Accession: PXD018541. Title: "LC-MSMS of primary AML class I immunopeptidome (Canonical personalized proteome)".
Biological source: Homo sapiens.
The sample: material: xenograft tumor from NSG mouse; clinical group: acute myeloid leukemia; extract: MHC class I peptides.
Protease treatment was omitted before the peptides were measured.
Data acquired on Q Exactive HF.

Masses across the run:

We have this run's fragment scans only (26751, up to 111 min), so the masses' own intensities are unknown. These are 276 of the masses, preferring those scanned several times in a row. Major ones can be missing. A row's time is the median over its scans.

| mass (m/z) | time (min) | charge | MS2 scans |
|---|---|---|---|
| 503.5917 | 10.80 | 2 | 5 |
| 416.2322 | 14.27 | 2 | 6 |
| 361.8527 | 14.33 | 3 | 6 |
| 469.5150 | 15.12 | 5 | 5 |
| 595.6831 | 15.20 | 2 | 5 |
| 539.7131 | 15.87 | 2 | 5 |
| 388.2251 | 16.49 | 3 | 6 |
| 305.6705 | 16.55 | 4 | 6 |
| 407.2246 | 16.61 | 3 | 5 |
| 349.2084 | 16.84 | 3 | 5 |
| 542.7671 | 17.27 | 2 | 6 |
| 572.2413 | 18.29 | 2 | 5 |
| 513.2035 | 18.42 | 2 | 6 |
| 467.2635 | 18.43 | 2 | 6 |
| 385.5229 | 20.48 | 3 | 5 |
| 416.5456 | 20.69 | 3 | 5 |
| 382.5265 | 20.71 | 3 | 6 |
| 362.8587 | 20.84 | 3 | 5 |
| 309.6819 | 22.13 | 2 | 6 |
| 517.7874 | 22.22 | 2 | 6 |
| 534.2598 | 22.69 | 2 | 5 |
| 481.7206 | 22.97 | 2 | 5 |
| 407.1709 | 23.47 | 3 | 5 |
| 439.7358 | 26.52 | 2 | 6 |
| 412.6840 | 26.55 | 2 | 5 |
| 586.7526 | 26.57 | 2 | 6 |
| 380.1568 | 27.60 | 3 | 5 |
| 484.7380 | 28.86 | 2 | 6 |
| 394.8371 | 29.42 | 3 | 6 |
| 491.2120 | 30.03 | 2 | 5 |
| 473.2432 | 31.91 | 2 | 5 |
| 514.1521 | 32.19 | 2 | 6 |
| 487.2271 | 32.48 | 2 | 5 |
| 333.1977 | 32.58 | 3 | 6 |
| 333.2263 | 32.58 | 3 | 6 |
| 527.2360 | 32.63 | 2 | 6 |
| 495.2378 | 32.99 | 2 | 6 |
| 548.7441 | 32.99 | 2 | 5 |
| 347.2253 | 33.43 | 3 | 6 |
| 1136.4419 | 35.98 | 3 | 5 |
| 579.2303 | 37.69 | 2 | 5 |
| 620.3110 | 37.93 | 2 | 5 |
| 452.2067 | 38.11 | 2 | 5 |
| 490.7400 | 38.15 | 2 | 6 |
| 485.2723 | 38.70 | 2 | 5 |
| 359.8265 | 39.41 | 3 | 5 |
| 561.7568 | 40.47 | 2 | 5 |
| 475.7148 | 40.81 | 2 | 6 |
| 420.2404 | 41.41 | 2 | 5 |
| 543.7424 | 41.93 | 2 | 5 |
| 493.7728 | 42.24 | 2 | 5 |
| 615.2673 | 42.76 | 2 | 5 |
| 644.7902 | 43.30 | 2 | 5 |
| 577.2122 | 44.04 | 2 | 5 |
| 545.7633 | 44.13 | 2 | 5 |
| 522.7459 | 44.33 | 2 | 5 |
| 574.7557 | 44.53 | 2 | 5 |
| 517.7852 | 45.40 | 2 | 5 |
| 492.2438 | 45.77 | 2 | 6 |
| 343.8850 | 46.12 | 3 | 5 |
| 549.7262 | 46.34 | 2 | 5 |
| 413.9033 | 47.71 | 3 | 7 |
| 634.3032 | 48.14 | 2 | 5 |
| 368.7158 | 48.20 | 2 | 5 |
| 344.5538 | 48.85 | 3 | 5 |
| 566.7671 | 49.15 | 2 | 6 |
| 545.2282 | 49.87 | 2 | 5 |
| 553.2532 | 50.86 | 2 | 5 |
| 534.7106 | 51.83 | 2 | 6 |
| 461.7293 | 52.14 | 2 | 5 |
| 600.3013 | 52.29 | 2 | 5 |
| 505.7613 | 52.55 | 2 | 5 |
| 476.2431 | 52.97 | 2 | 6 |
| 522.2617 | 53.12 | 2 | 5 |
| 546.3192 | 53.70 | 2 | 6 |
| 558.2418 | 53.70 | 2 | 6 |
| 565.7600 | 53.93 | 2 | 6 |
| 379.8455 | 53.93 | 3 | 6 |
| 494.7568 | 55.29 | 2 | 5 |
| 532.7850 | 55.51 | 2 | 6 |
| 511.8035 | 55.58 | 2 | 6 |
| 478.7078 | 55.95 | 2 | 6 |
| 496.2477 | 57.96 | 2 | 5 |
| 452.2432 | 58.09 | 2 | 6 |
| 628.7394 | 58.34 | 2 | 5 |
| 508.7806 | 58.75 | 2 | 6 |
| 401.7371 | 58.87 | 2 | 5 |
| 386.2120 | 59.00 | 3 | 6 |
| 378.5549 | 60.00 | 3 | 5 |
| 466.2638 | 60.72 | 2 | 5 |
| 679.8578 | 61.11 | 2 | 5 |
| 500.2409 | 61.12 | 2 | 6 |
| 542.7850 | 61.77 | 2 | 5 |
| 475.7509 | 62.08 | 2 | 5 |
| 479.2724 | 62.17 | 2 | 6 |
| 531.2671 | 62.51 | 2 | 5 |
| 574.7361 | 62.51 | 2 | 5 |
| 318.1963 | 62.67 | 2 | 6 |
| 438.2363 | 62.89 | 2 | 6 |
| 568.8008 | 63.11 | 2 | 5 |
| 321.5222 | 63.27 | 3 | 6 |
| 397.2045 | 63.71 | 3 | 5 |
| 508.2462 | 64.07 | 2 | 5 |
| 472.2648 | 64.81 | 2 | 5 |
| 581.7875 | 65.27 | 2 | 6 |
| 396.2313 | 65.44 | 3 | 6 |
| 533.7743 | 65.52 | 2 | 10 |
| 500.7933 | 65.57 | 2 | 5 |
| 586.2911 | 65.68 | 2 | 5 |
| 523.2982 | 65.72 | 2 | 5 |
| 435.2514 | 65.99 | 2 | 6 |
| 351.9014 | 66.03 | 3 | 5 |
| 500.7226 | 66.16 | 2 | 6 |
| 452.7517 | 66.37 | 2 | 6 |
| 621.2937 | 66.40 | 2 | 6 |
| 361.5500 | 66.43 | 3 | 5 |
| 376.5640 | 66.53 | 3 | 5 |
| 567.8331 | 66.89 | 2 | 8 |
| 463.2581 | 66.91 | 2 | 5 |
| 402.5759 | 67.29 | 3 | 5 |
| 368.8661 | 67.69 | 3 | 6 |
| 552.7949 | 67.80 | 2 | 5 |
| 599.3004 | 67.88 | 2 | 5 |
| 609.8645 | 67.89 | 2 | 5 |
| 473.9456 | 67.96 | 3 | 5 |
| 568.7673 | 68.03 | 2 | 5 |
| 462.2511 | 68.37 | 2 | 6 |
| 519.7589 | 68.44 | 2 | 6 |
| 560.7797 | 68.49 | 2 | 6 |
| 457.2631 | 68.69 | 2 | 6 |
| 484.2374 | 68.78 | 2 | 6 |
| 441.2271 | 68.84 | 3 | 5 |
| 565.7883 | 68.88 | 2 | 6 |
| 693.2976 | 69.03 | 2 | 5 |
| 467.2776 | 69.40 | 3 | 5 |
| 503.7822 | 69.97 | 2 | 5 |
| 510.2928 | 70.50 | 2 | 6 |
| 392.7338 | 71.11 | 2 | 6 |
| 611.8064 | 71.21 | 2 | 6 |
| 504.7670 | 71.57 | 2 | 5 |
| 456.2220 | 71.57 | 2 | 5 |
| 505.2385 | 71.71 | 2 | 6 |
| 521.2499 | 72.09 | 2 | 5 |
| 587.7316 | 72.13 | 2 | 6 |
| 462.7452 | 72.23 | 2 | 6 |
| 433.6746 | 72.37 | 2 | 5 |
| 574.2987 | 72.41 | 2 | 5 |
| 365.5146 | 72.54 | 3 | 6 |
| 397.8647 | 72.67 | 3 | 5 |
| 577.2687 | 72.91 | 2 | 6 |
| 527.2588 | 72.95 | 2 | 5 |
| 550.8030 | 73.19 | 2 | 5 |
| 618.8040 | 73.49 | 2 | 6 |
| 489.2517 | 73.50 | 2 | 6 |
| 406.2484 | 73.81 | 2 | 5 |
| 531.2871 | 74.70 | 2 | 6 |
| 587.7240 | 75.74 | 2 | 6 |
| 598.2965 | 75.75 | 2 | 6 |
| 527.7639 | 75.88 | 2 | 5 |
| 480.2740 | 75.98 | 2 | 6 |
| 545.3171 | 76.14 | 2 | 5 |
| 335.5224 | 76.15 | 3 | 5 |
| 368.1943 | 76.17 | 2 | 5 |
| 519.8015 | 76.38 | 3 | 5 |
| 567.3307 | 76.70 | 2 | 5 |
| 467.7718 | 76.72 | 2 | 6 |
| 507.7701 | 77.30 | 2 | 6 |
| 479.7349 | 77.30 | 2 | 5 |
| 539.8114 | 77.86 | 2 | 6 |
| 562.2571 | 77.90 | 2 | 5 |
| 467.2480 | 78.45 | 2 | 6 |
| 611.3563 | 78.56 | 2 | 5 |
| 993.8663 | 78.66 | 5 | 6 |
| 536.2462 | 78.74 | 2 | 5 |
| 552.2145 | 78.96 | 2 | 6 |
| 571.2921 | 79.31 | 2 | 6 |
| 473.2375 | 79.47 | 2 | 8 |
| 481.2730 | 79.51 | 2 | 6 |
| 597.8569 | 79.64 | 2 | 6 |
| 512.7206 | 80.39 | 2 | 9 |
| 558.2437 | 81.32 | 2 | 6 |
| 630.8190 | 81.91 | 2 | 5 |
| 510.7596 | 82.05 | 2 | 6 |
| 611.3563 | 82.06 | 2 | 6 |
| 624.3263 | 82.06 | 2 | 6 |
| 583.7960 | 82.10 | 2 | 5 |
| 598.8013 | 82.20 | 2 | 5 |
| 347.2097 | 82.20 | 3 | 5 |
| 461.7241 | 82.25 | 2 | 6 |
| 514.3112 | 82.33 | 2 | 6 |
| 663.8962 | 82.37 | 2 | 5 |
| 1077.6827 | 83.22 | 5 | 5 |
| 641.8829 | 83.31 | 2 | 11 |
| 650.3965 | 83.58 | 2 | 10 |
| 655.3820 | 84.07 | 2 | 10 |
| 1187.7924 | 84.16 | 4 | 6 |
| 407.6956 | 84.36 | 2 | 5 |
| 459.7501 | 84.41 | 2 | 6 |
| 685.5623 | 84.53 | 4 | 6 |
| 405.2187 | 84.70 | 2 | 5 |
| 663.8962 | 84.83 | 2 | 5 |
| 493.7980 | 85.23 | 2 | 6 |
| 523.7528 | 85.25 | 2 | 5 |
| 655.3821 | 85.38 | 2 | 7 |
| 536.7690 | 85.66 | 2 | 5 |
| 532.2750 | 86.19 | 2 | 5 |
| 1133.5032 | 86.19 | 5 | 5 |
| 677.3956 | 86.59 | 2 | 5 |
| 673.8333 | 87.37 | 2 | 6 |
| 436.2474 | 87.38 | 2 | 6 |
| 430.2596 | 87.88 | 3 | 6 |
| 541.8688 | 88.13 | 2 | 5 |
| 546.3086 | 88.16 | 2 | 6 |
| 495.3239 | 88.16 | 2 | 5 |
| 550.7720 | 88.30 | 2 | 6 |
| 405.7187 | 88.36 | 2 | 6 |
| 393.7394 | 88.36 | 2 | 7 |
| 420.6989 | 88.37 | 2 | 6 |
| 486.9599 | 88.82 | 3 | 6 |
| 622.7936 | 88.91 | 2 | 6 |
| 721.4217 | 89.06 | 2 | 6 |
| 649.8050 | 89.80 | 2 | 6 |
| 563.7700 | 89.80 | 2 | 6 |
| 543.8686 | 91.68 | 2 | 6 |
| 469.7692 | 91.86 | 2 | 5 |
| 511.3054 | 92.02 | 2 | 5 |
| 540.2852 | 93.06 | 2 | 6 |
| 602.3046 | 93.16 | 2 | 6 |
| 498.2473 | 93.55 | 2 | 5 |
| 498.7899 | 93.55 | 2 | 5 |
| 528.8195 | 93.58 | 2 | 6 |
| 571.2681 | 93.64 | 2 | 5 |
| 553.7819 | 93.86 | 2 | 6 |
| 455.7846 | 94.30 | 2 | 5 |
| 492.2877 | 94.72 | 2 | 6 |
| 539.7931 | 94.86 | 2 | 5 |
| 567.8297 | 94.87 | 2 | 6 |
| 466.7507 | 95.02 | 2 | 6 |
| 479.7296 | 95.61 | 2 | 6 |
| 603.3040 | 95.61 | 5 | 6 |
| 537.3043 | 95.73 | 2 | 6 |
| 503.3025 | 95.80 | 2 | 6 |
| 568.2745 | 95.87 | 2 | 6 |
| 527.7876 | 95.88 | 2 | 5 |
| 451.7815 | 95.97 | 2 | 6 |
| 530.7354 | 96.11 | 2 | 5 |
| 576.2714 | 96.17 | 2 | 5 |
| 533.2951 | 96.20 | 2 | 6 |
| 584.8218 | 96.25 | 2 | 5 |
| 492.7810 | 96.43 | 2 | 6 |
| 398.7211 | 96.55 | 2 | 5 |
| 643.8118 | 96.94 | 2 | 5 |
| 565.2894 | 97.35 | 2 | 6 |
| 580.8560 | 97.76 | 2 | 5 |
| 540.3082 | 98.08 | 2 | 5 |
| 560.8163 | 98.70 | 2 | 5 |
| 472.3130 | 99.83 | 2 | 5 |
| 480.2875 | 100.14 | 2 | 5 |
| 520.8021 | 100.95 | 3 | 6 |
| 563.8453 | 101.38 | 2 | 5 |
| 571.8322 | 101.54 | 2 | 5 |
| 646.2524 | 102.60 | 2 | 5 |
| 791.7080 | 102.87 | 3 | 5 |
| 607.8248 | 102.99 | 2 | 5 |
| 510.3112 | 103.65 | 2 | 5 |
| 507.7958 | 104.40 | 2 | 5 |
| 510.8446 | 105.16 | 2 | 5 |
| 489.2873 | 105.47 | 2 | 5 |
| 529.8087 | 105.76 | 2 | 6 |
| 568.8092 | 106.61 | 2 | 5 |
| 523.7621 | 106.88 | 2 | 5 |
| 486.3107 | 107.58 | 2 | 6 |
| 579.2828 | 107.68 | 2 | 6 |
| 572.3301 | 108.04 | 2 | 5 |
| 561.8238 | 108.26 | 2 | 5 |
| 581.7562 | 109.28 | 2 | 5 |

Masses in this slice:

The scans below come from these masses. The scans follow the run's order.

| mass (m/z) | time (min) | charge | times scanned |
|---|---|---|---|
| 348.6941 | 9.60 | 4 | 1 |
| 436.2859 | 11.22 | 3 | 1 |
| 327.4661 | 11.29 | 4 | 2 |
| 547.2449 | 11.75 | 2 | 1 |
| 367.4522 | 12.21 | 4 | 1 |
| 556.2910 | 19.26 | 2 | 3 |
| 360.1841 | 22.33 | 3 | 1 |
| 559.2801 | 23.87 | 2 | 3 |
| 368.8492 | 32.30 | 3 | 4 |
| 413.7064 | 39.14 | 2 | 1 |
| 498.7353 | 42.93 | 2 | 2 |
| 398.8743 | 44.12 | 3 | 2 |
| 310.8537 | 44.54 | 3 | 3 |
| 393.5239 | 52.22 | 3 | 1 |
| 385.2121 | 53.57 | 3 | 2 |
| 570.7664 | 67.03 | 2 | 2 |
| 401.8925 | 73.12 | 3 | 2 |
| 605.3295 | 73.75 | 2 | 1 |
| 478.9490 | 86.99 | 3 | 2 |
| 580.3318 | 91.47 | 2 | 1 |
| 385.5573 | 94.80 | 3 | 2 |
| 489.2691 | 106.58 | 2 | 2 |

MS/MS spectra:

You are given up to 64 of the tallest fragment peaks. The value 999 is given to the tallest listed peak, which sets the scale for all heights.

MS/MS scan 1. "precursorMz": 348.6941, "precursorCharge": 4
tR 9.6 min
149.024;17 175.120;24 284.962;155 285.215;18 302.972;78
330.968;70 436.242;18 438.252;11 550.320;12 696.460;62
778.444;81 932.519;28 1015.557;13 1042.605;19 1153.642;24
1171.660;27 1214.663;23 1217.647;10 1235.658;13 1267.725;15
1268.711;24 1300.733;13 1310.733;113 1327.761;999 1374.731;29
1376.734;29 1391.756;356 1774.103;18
Best hit: RRM[Oxidation]GPPVGGHRR 0.90
Fragment assignments:
- 175.120: y_1
- 778.444: y_7
- 438.252: y_8(2+)
- 932.519: y_9
- 1235.658: y_11
- 1217.647: b_11
- 1015.557: y_10-CH4SO
- 1171.660: y_11-CH4SO
- 550.320: b_5-CH4SO
- 1153.642: b_11-CH4SO
- 285.215: a_2
- 1391.756: p

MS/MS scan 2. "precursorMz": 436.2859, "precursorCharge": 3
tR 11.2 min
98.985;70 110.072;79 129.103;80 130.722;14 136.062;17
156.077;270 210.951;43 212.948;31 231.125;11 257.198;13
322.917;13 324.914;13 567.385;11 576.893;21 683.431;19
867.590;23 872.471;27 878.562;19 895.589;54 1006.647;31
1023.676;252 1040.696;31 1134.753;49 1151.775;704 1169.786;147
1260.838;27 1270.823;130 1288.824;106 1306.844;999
Best hit: RRIKEIVKKH 0.90
Fragment assignments:
- 156.077: y_1
- 683.431: b_5
- 895.589: b_7
- 1023.676: b_8
- 1151.775: b_9
- 878.562: b_7-NH3
- 1006.647: b_8-NH3
- 1134.753: b_9-NH3
- 567.385: b_9-H2O(2+)
- 867.590: a_7
- 1306.844: p
- 257.198: KK internal
- 110.072: imm(H)

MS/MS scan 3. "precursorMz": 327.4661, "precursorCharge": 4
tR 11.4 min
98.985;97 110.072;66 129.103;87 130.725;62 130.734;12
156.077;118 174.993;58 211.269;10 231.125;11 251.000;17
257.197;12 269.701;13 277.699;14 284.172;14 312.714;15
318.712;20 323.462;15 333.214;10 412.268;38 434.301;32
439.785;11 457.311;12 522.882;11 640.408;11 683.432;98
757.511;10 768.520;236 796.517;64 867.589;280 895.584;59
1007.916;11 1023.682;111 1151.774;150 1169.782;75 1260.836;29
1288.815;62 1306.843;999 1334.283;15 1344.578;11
Same neutral mass as scan 2, at another charge and at about the same time. The peaks in common include that scan's b_5, b_7, b_8, b_9 and y_1.
Best hit: RRIKEIVKKH 0.99
Fragment assignments:
- 156.077: y_1
- 284.172: y_2
- 412.268: y_3
- 312.714: y_5(2+)
- 277.699: b_4(2+)
- 683.432: b_5
- 796.517: b_6
- 895.584: b_7
- 1023.682: b_8
- 1151.774: b_9
- 333.214: b_5-H2O(2+)
- 439.785: b_7-NH3(2+)
- 768.520: a_6
- 867.589: a_7
- 1306.843: p
- 110.072: imm(H)

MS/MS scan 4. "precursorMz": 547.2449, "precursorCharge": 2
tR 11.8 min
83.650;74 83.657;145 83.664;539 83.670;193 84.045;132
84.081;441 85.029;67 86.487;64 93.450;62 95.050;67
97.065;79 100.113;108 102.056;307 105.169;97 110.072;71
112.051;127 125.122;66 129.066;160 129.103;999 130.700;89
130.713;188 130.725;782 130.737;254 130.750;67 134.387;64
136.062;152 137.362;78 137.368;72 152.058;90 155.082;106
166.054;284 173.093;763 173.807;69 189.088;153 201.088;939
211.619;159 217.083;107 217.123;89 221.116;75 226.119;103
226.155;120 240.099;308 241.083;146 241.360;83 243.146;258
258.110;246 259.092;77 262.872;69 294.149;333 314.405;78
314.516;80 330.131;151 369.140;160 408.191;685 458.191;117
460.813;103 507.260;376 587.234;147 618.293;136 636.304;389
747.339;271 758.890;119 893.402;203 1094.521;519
Best hit: AEEQEVNKM[Oxidation] 0.99
Fragment assignments:
- 166.054: y_1
- 294.149: y_2
- 408.191: y_3
- 507.260: y_4
- 636.304: y_5
- 893.402: y_7
- 201.088: b_2
- 330.131: b_3
- 458.191: b_4
- 587.234: b_5
- 618.293: y_5-H2O
- 747.339: y_6-NH3
- 173.093: a_2
- 84.045: imm(E-H2O)
- 84.081: imm(K-NH3)
- 102.056: imm(E)

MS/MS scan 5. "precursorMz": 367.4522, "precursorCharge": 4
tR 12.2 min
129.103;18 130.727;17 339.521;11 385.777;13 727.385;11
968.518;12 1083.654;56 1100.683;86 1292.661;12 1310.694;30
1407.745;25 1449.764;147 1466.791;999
Best hit: RRGEIQHRMQR 0.90
Fragment assignments:
- 727.385: y_5
- 968.518: y_7
- 1310.694: y_10
- 1292.661: b_10
- 1466.791: p

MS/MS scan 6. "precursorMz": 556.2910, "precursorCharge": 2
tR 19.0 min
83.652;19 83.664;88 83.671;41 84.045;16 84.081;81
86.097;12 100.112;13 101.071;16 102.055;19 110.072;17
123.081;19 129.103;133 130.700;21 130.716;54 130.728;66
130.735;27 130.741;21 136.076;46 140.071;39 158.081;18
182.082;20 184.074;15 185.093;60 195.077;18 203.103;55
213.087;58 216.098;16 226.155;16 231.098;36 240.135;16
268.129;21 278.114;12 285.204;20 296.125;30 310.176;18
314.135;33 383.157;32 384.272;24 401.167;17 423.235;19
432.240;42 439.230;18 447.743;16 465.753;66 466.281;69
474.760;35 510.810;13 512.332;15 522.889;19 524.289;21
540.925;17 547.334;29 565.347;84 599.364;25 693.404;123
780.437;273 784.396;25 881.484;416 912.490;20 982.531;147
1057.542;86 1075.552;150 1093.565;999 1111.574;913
Best hit: ETTSQVRKY 0.99
Fragment assignments:
- 182.082: y_1
- 310.176: y_2
- 466.281: y_3
- 565.347: y_4
- 693.404: y_5
- 780.437: y_6
- 881.484: y_7
- 982.531: y_8
- 231.098: b_2
- 465.753: b_8(2+)
- 547.334: y_4-H2O
- 432.240: y_7-H2O(2+)
- 213.087: b_2-H2O
- 314.135: b_3-H2O
- 401.167: b_4-H2O
- 784.396: b_7-H2O
- 912.490: b_8-H2O
- 102.055: a_1
- 203.103: a_2
- 1111.574: p
- 384.272: VRK internal
- 512.332: QVRK internal
- 84.045: imm(E-H2O)
- 84.081: imm(K-NH3)
- 101.071: imm(Q)
- 136.076: imm(Y)

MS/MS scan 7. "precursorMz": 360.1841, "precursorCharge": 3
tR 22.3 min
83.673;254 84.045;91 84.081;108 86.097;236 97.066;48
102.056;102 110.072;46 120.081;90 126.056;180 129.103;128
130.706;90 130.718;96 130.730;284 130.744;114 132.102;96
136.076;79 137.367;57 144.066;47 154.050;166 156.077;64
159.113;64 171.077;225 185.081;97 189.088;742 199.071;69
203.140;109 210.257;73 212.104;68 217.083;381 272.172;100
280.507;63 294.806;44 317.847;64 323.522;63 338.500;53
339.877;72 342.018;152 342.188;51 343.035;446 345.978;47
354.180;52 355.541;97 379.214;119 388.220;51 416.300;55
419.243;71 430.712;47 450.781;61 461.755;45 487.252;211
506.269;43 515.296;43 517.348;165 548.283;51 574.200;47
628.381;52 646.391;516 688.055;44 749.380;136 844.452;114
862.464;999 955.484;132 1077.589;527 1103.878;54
Best hit: SESEETRKL 0.99
Fragment assignments:
- 132.102: y_1
- 416.300: y_3
- 517.348: y_4
- 646.391: y_5
- 388.220: y_6(2+)
- 862.464: y_7
- 217.083: b_2
- 628.381: y_5-H2O
- 379.214: y_6-H2O(2+)
- 844.452: y_7-H2O
- 487.252: y_8-H2O(2+)
- 199.071: b_2-H2O
- 189.088: a_2
- 354.180: p-H2O(3+)
- 515.296: ETRK internal
- 84.045: imm(E-H2O)
- 84.081: imm(K-NH3)
- 86.097: imm(L/I)
- 102.056: imm(E)

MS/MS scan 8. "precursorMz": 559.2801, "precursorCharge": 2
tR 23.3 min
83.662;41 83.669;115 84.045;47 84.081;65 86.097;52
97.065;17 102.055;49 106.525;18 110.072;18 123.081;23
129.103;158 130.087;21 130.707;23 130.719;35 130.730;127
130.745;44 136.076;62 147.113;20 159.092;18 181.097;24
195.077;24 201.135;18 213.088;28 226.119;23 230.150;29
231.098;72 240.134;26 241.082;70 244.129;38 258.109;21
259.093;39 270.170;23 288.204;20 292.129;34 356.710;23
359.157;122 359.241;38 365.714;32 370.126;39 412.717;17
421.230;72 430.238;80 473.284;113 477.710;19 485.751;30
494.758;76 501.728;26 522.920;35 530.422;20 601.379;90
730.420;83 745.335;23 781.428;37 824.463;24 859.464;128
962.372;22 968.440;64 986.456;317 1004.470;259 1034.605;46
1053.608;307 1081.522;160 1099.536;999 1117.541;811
Best hit: EEEEKNARL 0.99
Fragment assignments:
- 288.204: y_2
- 359.241: y_3
- 473.284: y_4
- 601.379: y_5
- 730.420: y_6
- 365.714: y_6(2+)
- 859.464: y_7
- 430.238: y_7(2+)
- 494.758: y_8(2+)
- 259.093: b_2
- 986.456: b_8
- 356.710: y_6-H2O(2+)
- 421.230: y_7-H2O(2+)
- 485.751: y_8-H2O(2+)
- 241.082: b_2-H2O
- 370.126: b_3-H2O
- 968.440: b_8-H2O
- 102.055: a_1
- 231.098: a_2
- 84.045: imm(E-H2O)
- 84.081: imm(K-NH3)
- 86.097: imm(L/I)

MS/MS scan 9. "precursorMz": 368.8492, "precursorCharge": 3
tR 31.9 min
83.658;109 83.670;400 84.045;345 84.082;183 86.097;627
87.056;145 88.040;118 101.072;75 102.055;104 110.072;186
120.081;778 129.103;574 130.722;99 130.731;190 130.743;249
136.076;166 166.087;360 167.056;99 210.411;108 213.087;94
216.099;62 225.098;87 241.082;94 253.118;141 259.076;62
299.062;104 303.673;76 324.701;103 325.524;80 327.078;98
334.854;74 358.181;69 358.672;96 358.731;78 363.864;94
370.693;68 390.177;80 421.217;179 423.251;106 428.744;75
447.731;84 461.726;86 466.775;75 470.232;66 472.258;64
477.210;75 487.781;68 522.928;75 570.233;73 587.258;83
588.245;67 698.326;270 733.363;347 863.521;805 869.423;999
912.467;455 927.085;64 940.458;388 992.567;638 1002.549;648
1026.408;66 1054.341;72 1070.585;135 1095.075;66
Best hit: EEIKQSHSF 0.99
Fragment assignments:
- 166.087: y_1
- 253.118: y_2
- 390.177: y_3
- 477.210: y_4
- 733.363: y_6
- 358.181: b_6(2+)
- 470.232: b_8(2+)
- 587.258: y_5-H2O
- 588.245: y_5-NH3
- 358.672: y_6-NH3(2+)
- 241.082: b_2-H2O
- 102.055: a_1
- 84.045: imm(E-H2O)
- 84.082: imm(K-NH3)
- 86.097: imm(L/I)
- 101.072: imm(Q)
- 110.072: imm(H)
- 120.081: imm(F)

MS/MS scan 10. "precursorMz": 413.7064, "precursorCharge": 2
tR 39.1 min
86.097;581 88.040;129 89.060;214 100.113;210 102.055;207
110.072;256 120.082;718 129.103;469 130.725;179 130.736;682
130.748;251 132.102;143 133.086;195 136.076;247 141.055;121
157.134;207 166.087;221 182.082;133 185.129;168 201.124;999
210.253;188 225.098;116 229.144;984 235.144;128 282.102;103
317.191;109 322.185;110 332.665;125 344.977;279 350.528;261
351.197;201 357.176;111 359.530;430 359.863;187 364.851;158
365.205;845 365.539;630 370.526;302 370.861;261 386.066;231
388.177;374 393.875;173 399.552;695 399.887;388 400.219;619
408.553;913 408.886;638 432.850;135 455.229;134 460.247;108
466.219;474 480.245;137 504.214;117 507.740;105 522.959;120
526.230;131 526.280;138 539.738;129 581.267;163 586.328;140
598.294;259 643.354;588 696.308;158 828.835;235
Best hit: not identified

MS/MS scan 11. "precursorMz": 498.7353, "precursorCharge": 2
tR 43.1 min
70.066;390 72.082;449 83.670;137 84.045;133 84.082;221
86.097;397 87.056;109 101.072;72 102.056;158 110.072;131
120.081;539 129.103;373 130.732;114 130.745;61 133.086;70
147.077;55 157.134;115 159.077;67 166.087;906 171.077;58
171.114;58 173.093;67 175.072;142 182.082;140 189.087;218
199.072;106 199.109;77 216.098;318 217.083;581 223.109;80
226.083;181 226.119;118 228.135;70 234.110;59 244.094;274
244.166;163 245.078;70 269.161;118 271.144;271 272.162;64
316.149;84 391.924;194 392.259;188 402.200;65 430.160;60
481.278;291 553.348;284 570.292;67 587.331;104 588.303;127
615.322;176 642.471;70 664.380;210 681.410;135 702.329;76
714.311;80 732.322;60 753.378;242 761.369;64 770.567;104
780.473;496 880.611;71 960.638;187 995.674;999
Best hit: NEGEKSSVF 0.95
Fragment assignments:
- 166.087: y_1
- 753.378: y_7
- 244.094: b_2
- 430.160: b_4
- 732.322: b_7
- 226.083: b_2-H2O
- 714.311: b_7-H2O
- 87.056: a_1
- 216.098: a_2
- 402.200: GEKS internal
- 72.082: imm(V)
- 84.045: imm(E-H2O)
- 84.082: imm(K-NH3)
- 102.056: imm(E)
- 120.081: imm(F)

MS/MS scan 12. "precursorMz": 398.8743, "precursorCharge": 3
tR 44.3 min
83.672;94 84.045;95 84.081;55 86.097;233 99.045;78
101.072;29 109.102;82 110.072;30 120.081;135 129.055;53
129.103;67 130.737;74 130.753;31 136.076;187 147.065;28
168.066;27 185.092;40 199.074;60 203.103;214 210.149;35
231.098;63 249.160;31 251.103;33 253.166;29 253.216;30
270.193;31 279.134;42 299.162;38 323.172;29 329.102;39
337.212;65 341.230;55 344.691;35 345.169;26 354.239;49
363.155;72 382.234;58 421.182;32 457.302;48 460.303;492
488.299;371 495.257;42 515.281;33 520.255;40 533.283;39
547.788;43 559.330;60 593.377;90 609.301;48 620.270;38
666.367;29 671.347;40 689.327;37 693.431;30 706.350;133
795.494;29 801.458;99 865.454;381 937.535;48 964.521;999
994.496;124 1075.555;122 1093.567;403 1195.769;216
Best hit: TEYLEERRV 0.90
Fragment assignments:
- 559.330: y_4
- 344.691: y_5(2+)
- 801.458: y_6
- 964.521: y_7
- 1093.567: y_8
- 231.098: b_2
- 671.347: y_5-NH3
- 1075.555: y_8-H2O
- 203.103: a_2
- 84.045: imm(E-H2O)
- 86.097: imm(L/I)
- 136.076: imm(Y)
Likely also present: IRAFPNKQGY (3+), giving b_2 270.193, b_3 341.230, b_4 488.299, y_4 495.257, y_5 609.301, y_6 706.350

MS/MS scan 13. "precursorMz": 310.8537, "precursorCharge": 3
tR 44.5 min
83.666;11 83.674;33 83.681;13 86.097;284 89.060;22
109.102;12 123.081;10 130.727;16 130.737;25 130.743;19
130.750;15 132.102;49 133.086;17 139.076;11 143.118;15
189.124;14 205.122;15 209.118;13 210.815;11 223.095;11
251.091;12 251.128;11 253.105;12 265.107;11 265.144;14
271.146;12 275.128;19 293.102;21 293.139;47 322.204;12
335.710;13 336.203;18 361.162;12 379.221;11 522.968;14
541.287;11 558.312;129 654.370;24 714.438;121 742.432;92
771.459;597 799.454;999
Best hit: GRTSRIAGL 0.95
Fragment assignments:
- 132.102: y_1
- 189.124: y_2
- 558.312: b_5
- 336.203: b_6(2+)
- 742.432: b_7
- 799.454: b_8
- 541.287: b_5-NH3
- 271.146: b_5-NH3(2+)
- 654.370: b_6-NH3
- 714.438: a_7
- 771.459: a_8
- 86.097: imm(L/I)

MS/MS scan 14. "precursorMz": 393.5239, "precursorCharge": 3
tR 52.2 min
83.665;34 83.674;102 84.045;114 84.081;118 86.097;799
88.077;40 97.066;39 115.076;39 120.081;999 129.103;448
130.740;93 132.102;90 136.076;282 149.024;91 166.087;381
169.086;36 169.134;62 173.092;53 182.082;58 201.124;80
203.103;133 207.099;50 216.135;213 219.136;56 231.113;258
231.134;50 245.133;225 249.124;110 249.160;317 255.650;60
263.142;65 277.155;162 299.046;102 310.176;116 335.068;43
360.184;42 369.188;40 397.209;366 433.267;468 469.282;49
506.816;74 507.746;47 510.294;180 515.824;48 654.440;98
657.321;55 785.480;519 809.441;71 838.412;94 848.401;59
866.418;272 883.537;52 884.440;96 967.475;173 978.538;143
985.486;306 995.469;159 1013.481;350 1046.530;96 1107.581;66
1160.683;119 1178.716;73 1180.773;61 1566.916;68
Best hit: REKHGEEFF 0.90
Fragment assignments:
- 166.087: y_1
- 369.188: b_6(2+)
- 866.418: b_7
- 1013.481: b_8
- 360.184: b_6-H2O(2+)
- 848.401: b_7-H2O
- 995.469: b_8-H2O
- 838.412: a_7
- 985.486: a_8
- 84.045: imm(E-H2O)
- 84.081: imm(K-NH3)
- 120.081: imm(F)

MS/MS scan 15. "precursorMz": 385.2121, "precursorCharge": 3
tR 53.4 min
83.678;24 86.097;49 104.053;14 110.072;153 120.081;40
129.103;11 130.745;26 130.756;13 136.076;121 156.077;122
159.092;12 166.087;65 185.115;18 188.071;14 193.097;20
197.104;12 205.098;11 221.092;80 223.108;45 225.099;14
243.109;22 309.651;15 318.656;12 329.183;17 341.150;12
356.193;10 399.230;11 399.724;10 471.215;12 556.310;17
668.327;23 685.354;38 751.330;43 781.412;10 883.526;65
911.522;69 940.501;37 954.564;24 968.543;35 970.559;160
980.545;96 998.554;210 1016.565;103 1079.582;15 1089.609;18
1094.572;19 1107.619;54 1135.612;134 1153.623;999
Best hit: GRWREILSH 0.99
Fragment assignments:
- 156.077: y_1
- 243.109: y_2
- 356.193: y_3
- 940.501: y_7
- 556.310: b_4
- 685.354: b_5
- 399.724: b_6(2+)
- 911.522: b_7
- 998.554: b_8
- 225.099: y_2-H2O
- 1079.582: y_8-NH3
- 197.104: b_2-NH3
- 668.327: b_5-NH3
- 781.412: b_6-NH3
- 980.545: b_8-H2O
- 883.526: a_7
- 970.559: a_8
- 1153.623: p
- 86.097: imm(L/I)
- 110.072: imm(H)
- 159.092: imm(W)

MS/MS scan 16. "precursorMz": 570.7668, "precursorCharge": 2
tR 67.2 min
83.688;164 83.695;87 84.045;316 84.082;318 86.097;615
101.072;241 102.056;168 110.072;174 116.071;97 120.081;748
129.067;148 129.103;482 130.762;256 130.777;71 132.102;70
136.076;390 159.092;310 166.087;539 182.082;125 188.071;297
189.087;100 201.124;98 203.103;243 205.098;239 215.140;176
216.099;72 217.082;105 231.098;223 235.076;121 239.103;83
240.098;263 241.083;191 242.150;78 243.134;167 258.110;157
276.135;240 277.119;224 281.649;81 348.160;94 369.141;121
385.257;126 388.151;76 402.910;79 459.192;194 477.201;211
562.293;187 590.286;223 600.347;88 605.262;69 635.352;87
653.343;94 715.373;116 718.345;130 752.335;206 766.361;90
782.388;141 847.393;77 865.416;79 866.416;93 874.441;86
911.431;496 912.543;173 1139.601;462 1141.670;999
Best hit: LESM[Oxidation]IQEQF 0.99
Fragment assignments:
- 166.087: y_1
- 243.134: b_2
- 477.201: b_4
- 590.286: b_5
- 718.345: b_6
- 847.393: b_7
- 276.135: y_2-H2O
- 277.119: y_2-NH3
- 459.192: b_4-H2O
- 215.140: a_2
- 562.293: a_5
- 348.160: SM[Oxidation]I internal
- 84.045: imm(E-H2O)
- 86.097: imm(L/I)
- 101.072: imm(Q)
- 102.056: imm(E)
- 120.081: imm(F)

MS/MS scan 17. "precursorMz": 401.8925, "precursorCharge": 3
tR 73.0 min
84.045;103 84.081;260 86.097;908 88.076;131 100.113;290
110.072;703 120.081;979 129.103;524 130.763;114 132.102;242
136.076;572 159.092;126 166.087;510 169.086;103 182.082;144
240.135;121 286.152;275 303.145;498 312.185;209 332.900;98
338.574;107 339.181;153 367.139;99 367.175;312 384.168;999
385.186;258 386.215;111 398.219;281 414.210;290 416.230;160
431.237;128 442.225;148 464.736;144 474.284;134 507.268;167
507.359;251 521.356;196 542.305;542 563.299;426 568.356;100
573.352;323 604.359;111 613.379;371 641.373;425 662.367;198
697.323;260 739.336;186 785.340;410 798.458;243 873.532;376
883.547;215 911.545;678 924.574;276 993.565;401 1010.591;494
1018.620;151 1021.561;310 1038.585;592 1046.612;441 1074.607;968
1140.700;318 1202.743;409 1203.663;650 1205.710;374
Best hit: REQKVFLHF 0.99
Fragment assignments:
- 166.087: y_1
- 303.145: y_2
- 416.230: y_3
- 563.299: y_4
- 662.367: y_5
- 286.152: b_2
- 414.210: b_3
- 542.305: b_4
- 641.373: b_5
- 1038.585: b_8
- 398.219: y_3-H2O
- 312.185: b_5-H2O(2+)
- 1021.561: b_8-NH3
- 386.215: a_3
- 613.379: a_5
- 1010.591: a_8
- 1203.663: p
- 84.045: imm(E-H2O)
- 84.081: imm(K-NH3)
- 86.097: imm(L/I)
- 110.072: imm(H)
- 120.081: imm(F)

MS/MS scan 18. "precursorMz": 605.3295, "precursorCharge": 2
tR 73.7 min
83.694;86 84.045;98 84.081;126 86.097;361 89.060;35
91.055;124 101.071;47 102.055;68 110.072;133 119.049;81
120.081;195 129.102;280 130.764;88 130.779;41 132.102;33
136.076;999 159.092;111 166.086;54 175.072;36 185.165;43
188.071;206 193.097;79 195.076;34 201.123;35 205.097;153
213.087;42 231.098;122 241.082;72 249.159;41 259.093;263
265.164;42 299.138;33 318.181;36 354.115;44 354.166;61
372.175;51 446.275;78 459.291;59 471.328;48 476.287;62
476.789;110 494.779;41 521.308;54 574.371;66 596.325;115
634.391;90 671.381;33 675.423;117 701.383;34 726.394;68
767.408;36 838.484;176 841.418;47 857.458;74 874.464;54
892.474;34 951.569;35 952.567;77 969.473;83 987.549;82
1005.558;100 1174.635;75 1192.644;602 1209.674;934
Best hit: EELYTKKLW 0.99
Fragment assignments:
- 205.097: y_1
- 318.181: y_2
- 446.275: y_3
- 574.371: y_4
- 675.423: y_5
- 838.484: y_6
- 951.569: y_7
- 476.287: y_7(2+)
- 259.093: b_2
- 372.175: b_3
- 892.474: b_7
- 1005.558: b_8
- 241.082: b_2-H2O
- 354.166: b_3-H2O
- 874.464: b_7-H2O
- 987.549: b_8-H2O
- 102.055: a_1
- 231.098: a_2
- 596.325: p-H2O(2+)
- 471.328: TKKL internal
- 521.308: YTKK internal
- 84.045: imm(E-H2O)
- 84.081: imm(K-NH3)
- 86.097: imm(L/I)
- 136.076: imm(Y)
- 159.092: imm(W)

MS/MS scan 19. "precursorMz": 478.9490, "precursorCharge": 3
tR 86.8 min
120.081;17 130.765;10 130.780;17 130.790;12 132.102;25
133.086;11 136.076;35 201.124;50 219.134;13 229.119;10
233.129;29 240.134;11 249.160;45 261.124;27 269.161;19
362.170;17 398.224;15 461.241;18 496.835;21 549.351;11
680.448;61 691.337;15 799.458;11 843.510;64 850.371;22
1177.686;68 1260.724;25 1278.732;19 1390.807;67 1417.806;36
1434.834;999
Best hit: TRFTLPRFLQR 0.60; alternatively none of these 0.40
Fragment assignments:
- 1177.686: y_9
- 1260.724: b_10
- 799.458: y_6-NH3
- 1434.834: p
- 120.081: imm(F)

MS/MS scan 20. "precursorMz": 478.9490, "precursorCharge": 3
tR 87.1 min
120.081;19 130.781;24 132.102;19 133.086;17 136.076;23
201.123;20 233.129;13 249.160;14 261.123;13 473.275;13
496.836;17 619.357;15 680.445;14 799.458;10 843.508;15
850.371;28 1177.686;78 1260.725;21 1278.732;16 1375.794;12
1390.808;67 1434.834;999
Best hit: TRFTLPRFLQR 0.90
Fragment assignments:
- 1177.686: y_9
- 619.357: b_5
- 1260.725: b_10
- 799.458: y_6-NH3
- 473.275: p-NH3(3+)
- 1434.834: p
- 120.081: imm(F)

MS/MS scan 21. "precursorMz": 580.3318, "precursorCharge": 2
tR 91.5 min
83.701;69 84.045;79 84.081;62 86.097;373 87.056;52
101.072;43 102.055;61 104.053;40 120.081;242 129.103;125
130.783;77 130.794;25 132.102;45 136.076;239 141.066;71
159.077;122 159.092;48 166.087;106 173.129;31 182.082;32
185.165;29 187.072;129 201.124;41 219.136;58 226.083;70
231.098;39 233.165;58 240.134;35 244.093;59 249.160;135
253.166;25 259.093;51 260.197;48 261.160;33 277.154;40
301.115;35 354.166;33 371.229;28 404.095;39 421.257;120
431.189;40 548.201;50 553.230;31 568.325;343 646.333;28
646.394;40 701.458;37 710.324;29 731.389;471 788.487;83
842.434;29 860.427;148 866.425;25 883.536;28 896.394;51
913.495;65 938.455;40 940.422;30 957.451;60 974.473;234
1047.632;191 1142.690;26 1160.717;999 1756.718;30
Best hit: EEISTLVQKL 0.90
Fragment assignments:
- 132.102: y_1
- 260.197: y_2
- 701.458: y_6
- 788.487: y_7
- 259.093: b_2
- 371.229: y_3-NH3
- 354.166: b_3-H2O
- 102.055: a_1
- 231.098: a_2
- 84.045: imm(E-H2O)
- 84.081: imm(K-NH3)
- 86.097: imm(L/I)
- 101.072: imm(Q)
Likely also present: GENEYFRVF (2+), giving y_1 166.087, b_2 187.072, b_3 301.115, y_3 421.257, y_4 568.325, y_5 731.389, y_6 860.427, b_7 896.394, y_7 974.473

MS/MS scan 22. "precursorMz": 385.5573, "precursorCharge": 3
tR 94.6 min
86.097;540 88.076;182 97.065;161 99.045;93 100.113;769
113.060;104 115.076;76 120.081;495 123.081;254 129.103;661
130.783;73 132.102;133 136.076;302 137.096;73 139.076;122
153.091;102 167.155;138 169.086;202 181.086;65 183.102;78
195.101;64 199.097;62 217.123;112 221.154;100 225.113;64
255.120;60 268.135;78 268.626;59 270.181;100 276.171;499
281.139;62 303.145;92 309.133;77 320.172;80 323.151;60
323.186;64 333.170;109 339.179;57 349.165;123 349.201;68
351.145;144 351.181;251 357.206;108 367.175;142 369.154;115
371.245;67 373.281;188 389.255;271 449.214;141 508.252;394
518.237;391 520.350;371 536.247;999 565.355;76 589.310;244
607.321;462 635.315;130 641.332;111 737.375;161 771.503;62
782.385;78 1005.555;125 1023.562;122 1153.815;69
Best hit: YRESVFKLL 0.99
Fragment assignments:
- 132.102: y_1
- 373.281: y_3
- 520.350: y_4
- 320.172: b_2
- 449.214: b_3
- 225.113: b_3(2+)
- 536.247: b_4
- 268.626: b_4(2+)
- 635.315: b_5
- 782.385: b_6
- 1023.562: b_8
- 303.145: b_2-NH3
- 518.237: b_4-H2O
- 1005.555: b_8-H2O
- 508.252: a_4
- 607.321: a_5
- 389.255: FKL internal
- 86.097: imm(L/I)
- 120.081: imm(F)
- 136.076: imm(Y)

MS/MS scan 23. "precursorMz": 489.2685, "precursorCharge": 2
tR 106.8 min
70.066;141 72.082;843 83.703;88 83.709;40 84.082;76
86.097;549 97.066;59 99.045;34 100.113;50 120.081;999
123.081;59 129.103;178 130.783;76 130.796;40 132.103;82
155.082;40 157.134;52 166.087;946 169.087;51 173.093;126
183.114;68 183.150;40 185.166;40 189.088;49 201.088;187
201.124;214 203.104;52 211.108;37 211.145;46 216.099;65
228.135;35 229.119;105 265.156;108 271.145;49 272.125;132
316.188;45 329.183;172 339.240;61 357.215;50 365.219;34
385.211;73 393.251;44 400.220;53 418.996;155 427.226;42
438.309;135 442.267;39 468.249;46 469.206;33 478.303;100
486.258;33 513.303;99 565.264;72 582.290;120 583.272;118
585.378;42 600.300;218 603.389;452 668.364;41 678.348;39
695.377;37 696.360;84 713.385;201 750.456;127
Best hit: AEALTNLVF 0.99
Fragment assignments:
- 166.087: y_1
- 265.156: y_2
- 201.088: b_2
- 272.125: b_3
- 385.211: b_4
- 486.258: b_5
- 600.300: b_6
- 713.385: b_7
- 468.249: b_5-H2O
- 582.290: b_6-H2O
- 583.272: b_6-NH3
- 695.377: b_7-H2O
- 696.360: b_7-NH3
- 173.093: a_2
- 357.215: a_4
- 216.099: TN internal
- 228.135: NL internal
- 329.183: LTN internal
- 400.220: ALTN internal
- 442.267: LTNL internal
- 72.082: imm(V)
- 86.097: imm(L/I)
- 120.081: imm(F)

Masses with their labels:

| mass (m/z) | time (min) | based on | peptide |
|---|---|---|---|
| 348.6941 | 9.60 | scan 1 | RRM[Oxidation]GPPVGGHRR |
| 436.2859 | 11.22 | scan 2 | RRIKEIVKKH |
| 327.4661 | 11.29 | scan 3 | RRIKEIVKKH |
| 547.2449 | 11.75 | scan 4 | AEEQEVNKM[Oxidation] |
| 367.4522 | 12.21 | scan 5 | RRGEIQHRMQR |
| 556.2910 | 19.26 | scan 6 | ETTSQVRKY |
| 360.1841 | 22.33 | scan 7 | SESEETRKL |
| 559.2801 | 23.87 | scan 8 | EEEEKNARL |
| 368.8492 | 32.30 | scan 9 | EEIKQSHSF |
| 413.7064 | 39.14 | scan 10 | not assigned |
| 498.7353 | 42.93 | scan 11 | NEGEKSSVF |
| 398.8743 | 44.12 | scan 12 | TEYLEERRV |
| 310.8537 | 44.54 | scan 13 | GRTSRIAGL |
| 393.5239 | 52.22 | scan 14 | REKHGEEFF |
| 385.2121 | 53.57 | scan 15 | GRWREILSH |
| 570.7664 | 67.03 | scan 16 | LESM[Oxidation]IQEQF |
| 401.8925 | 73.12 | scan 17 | REQKVFLHF |
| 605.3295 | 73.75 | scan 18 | EELYTKKLW |
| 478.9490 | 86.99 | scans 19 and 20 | TRFTLPRFLQR |
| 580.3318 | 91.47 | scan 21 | EEISTLVQKL |
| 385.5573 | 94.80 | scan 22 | YRESVFKLL |
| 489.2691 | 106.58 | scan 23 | AEALTNLVF |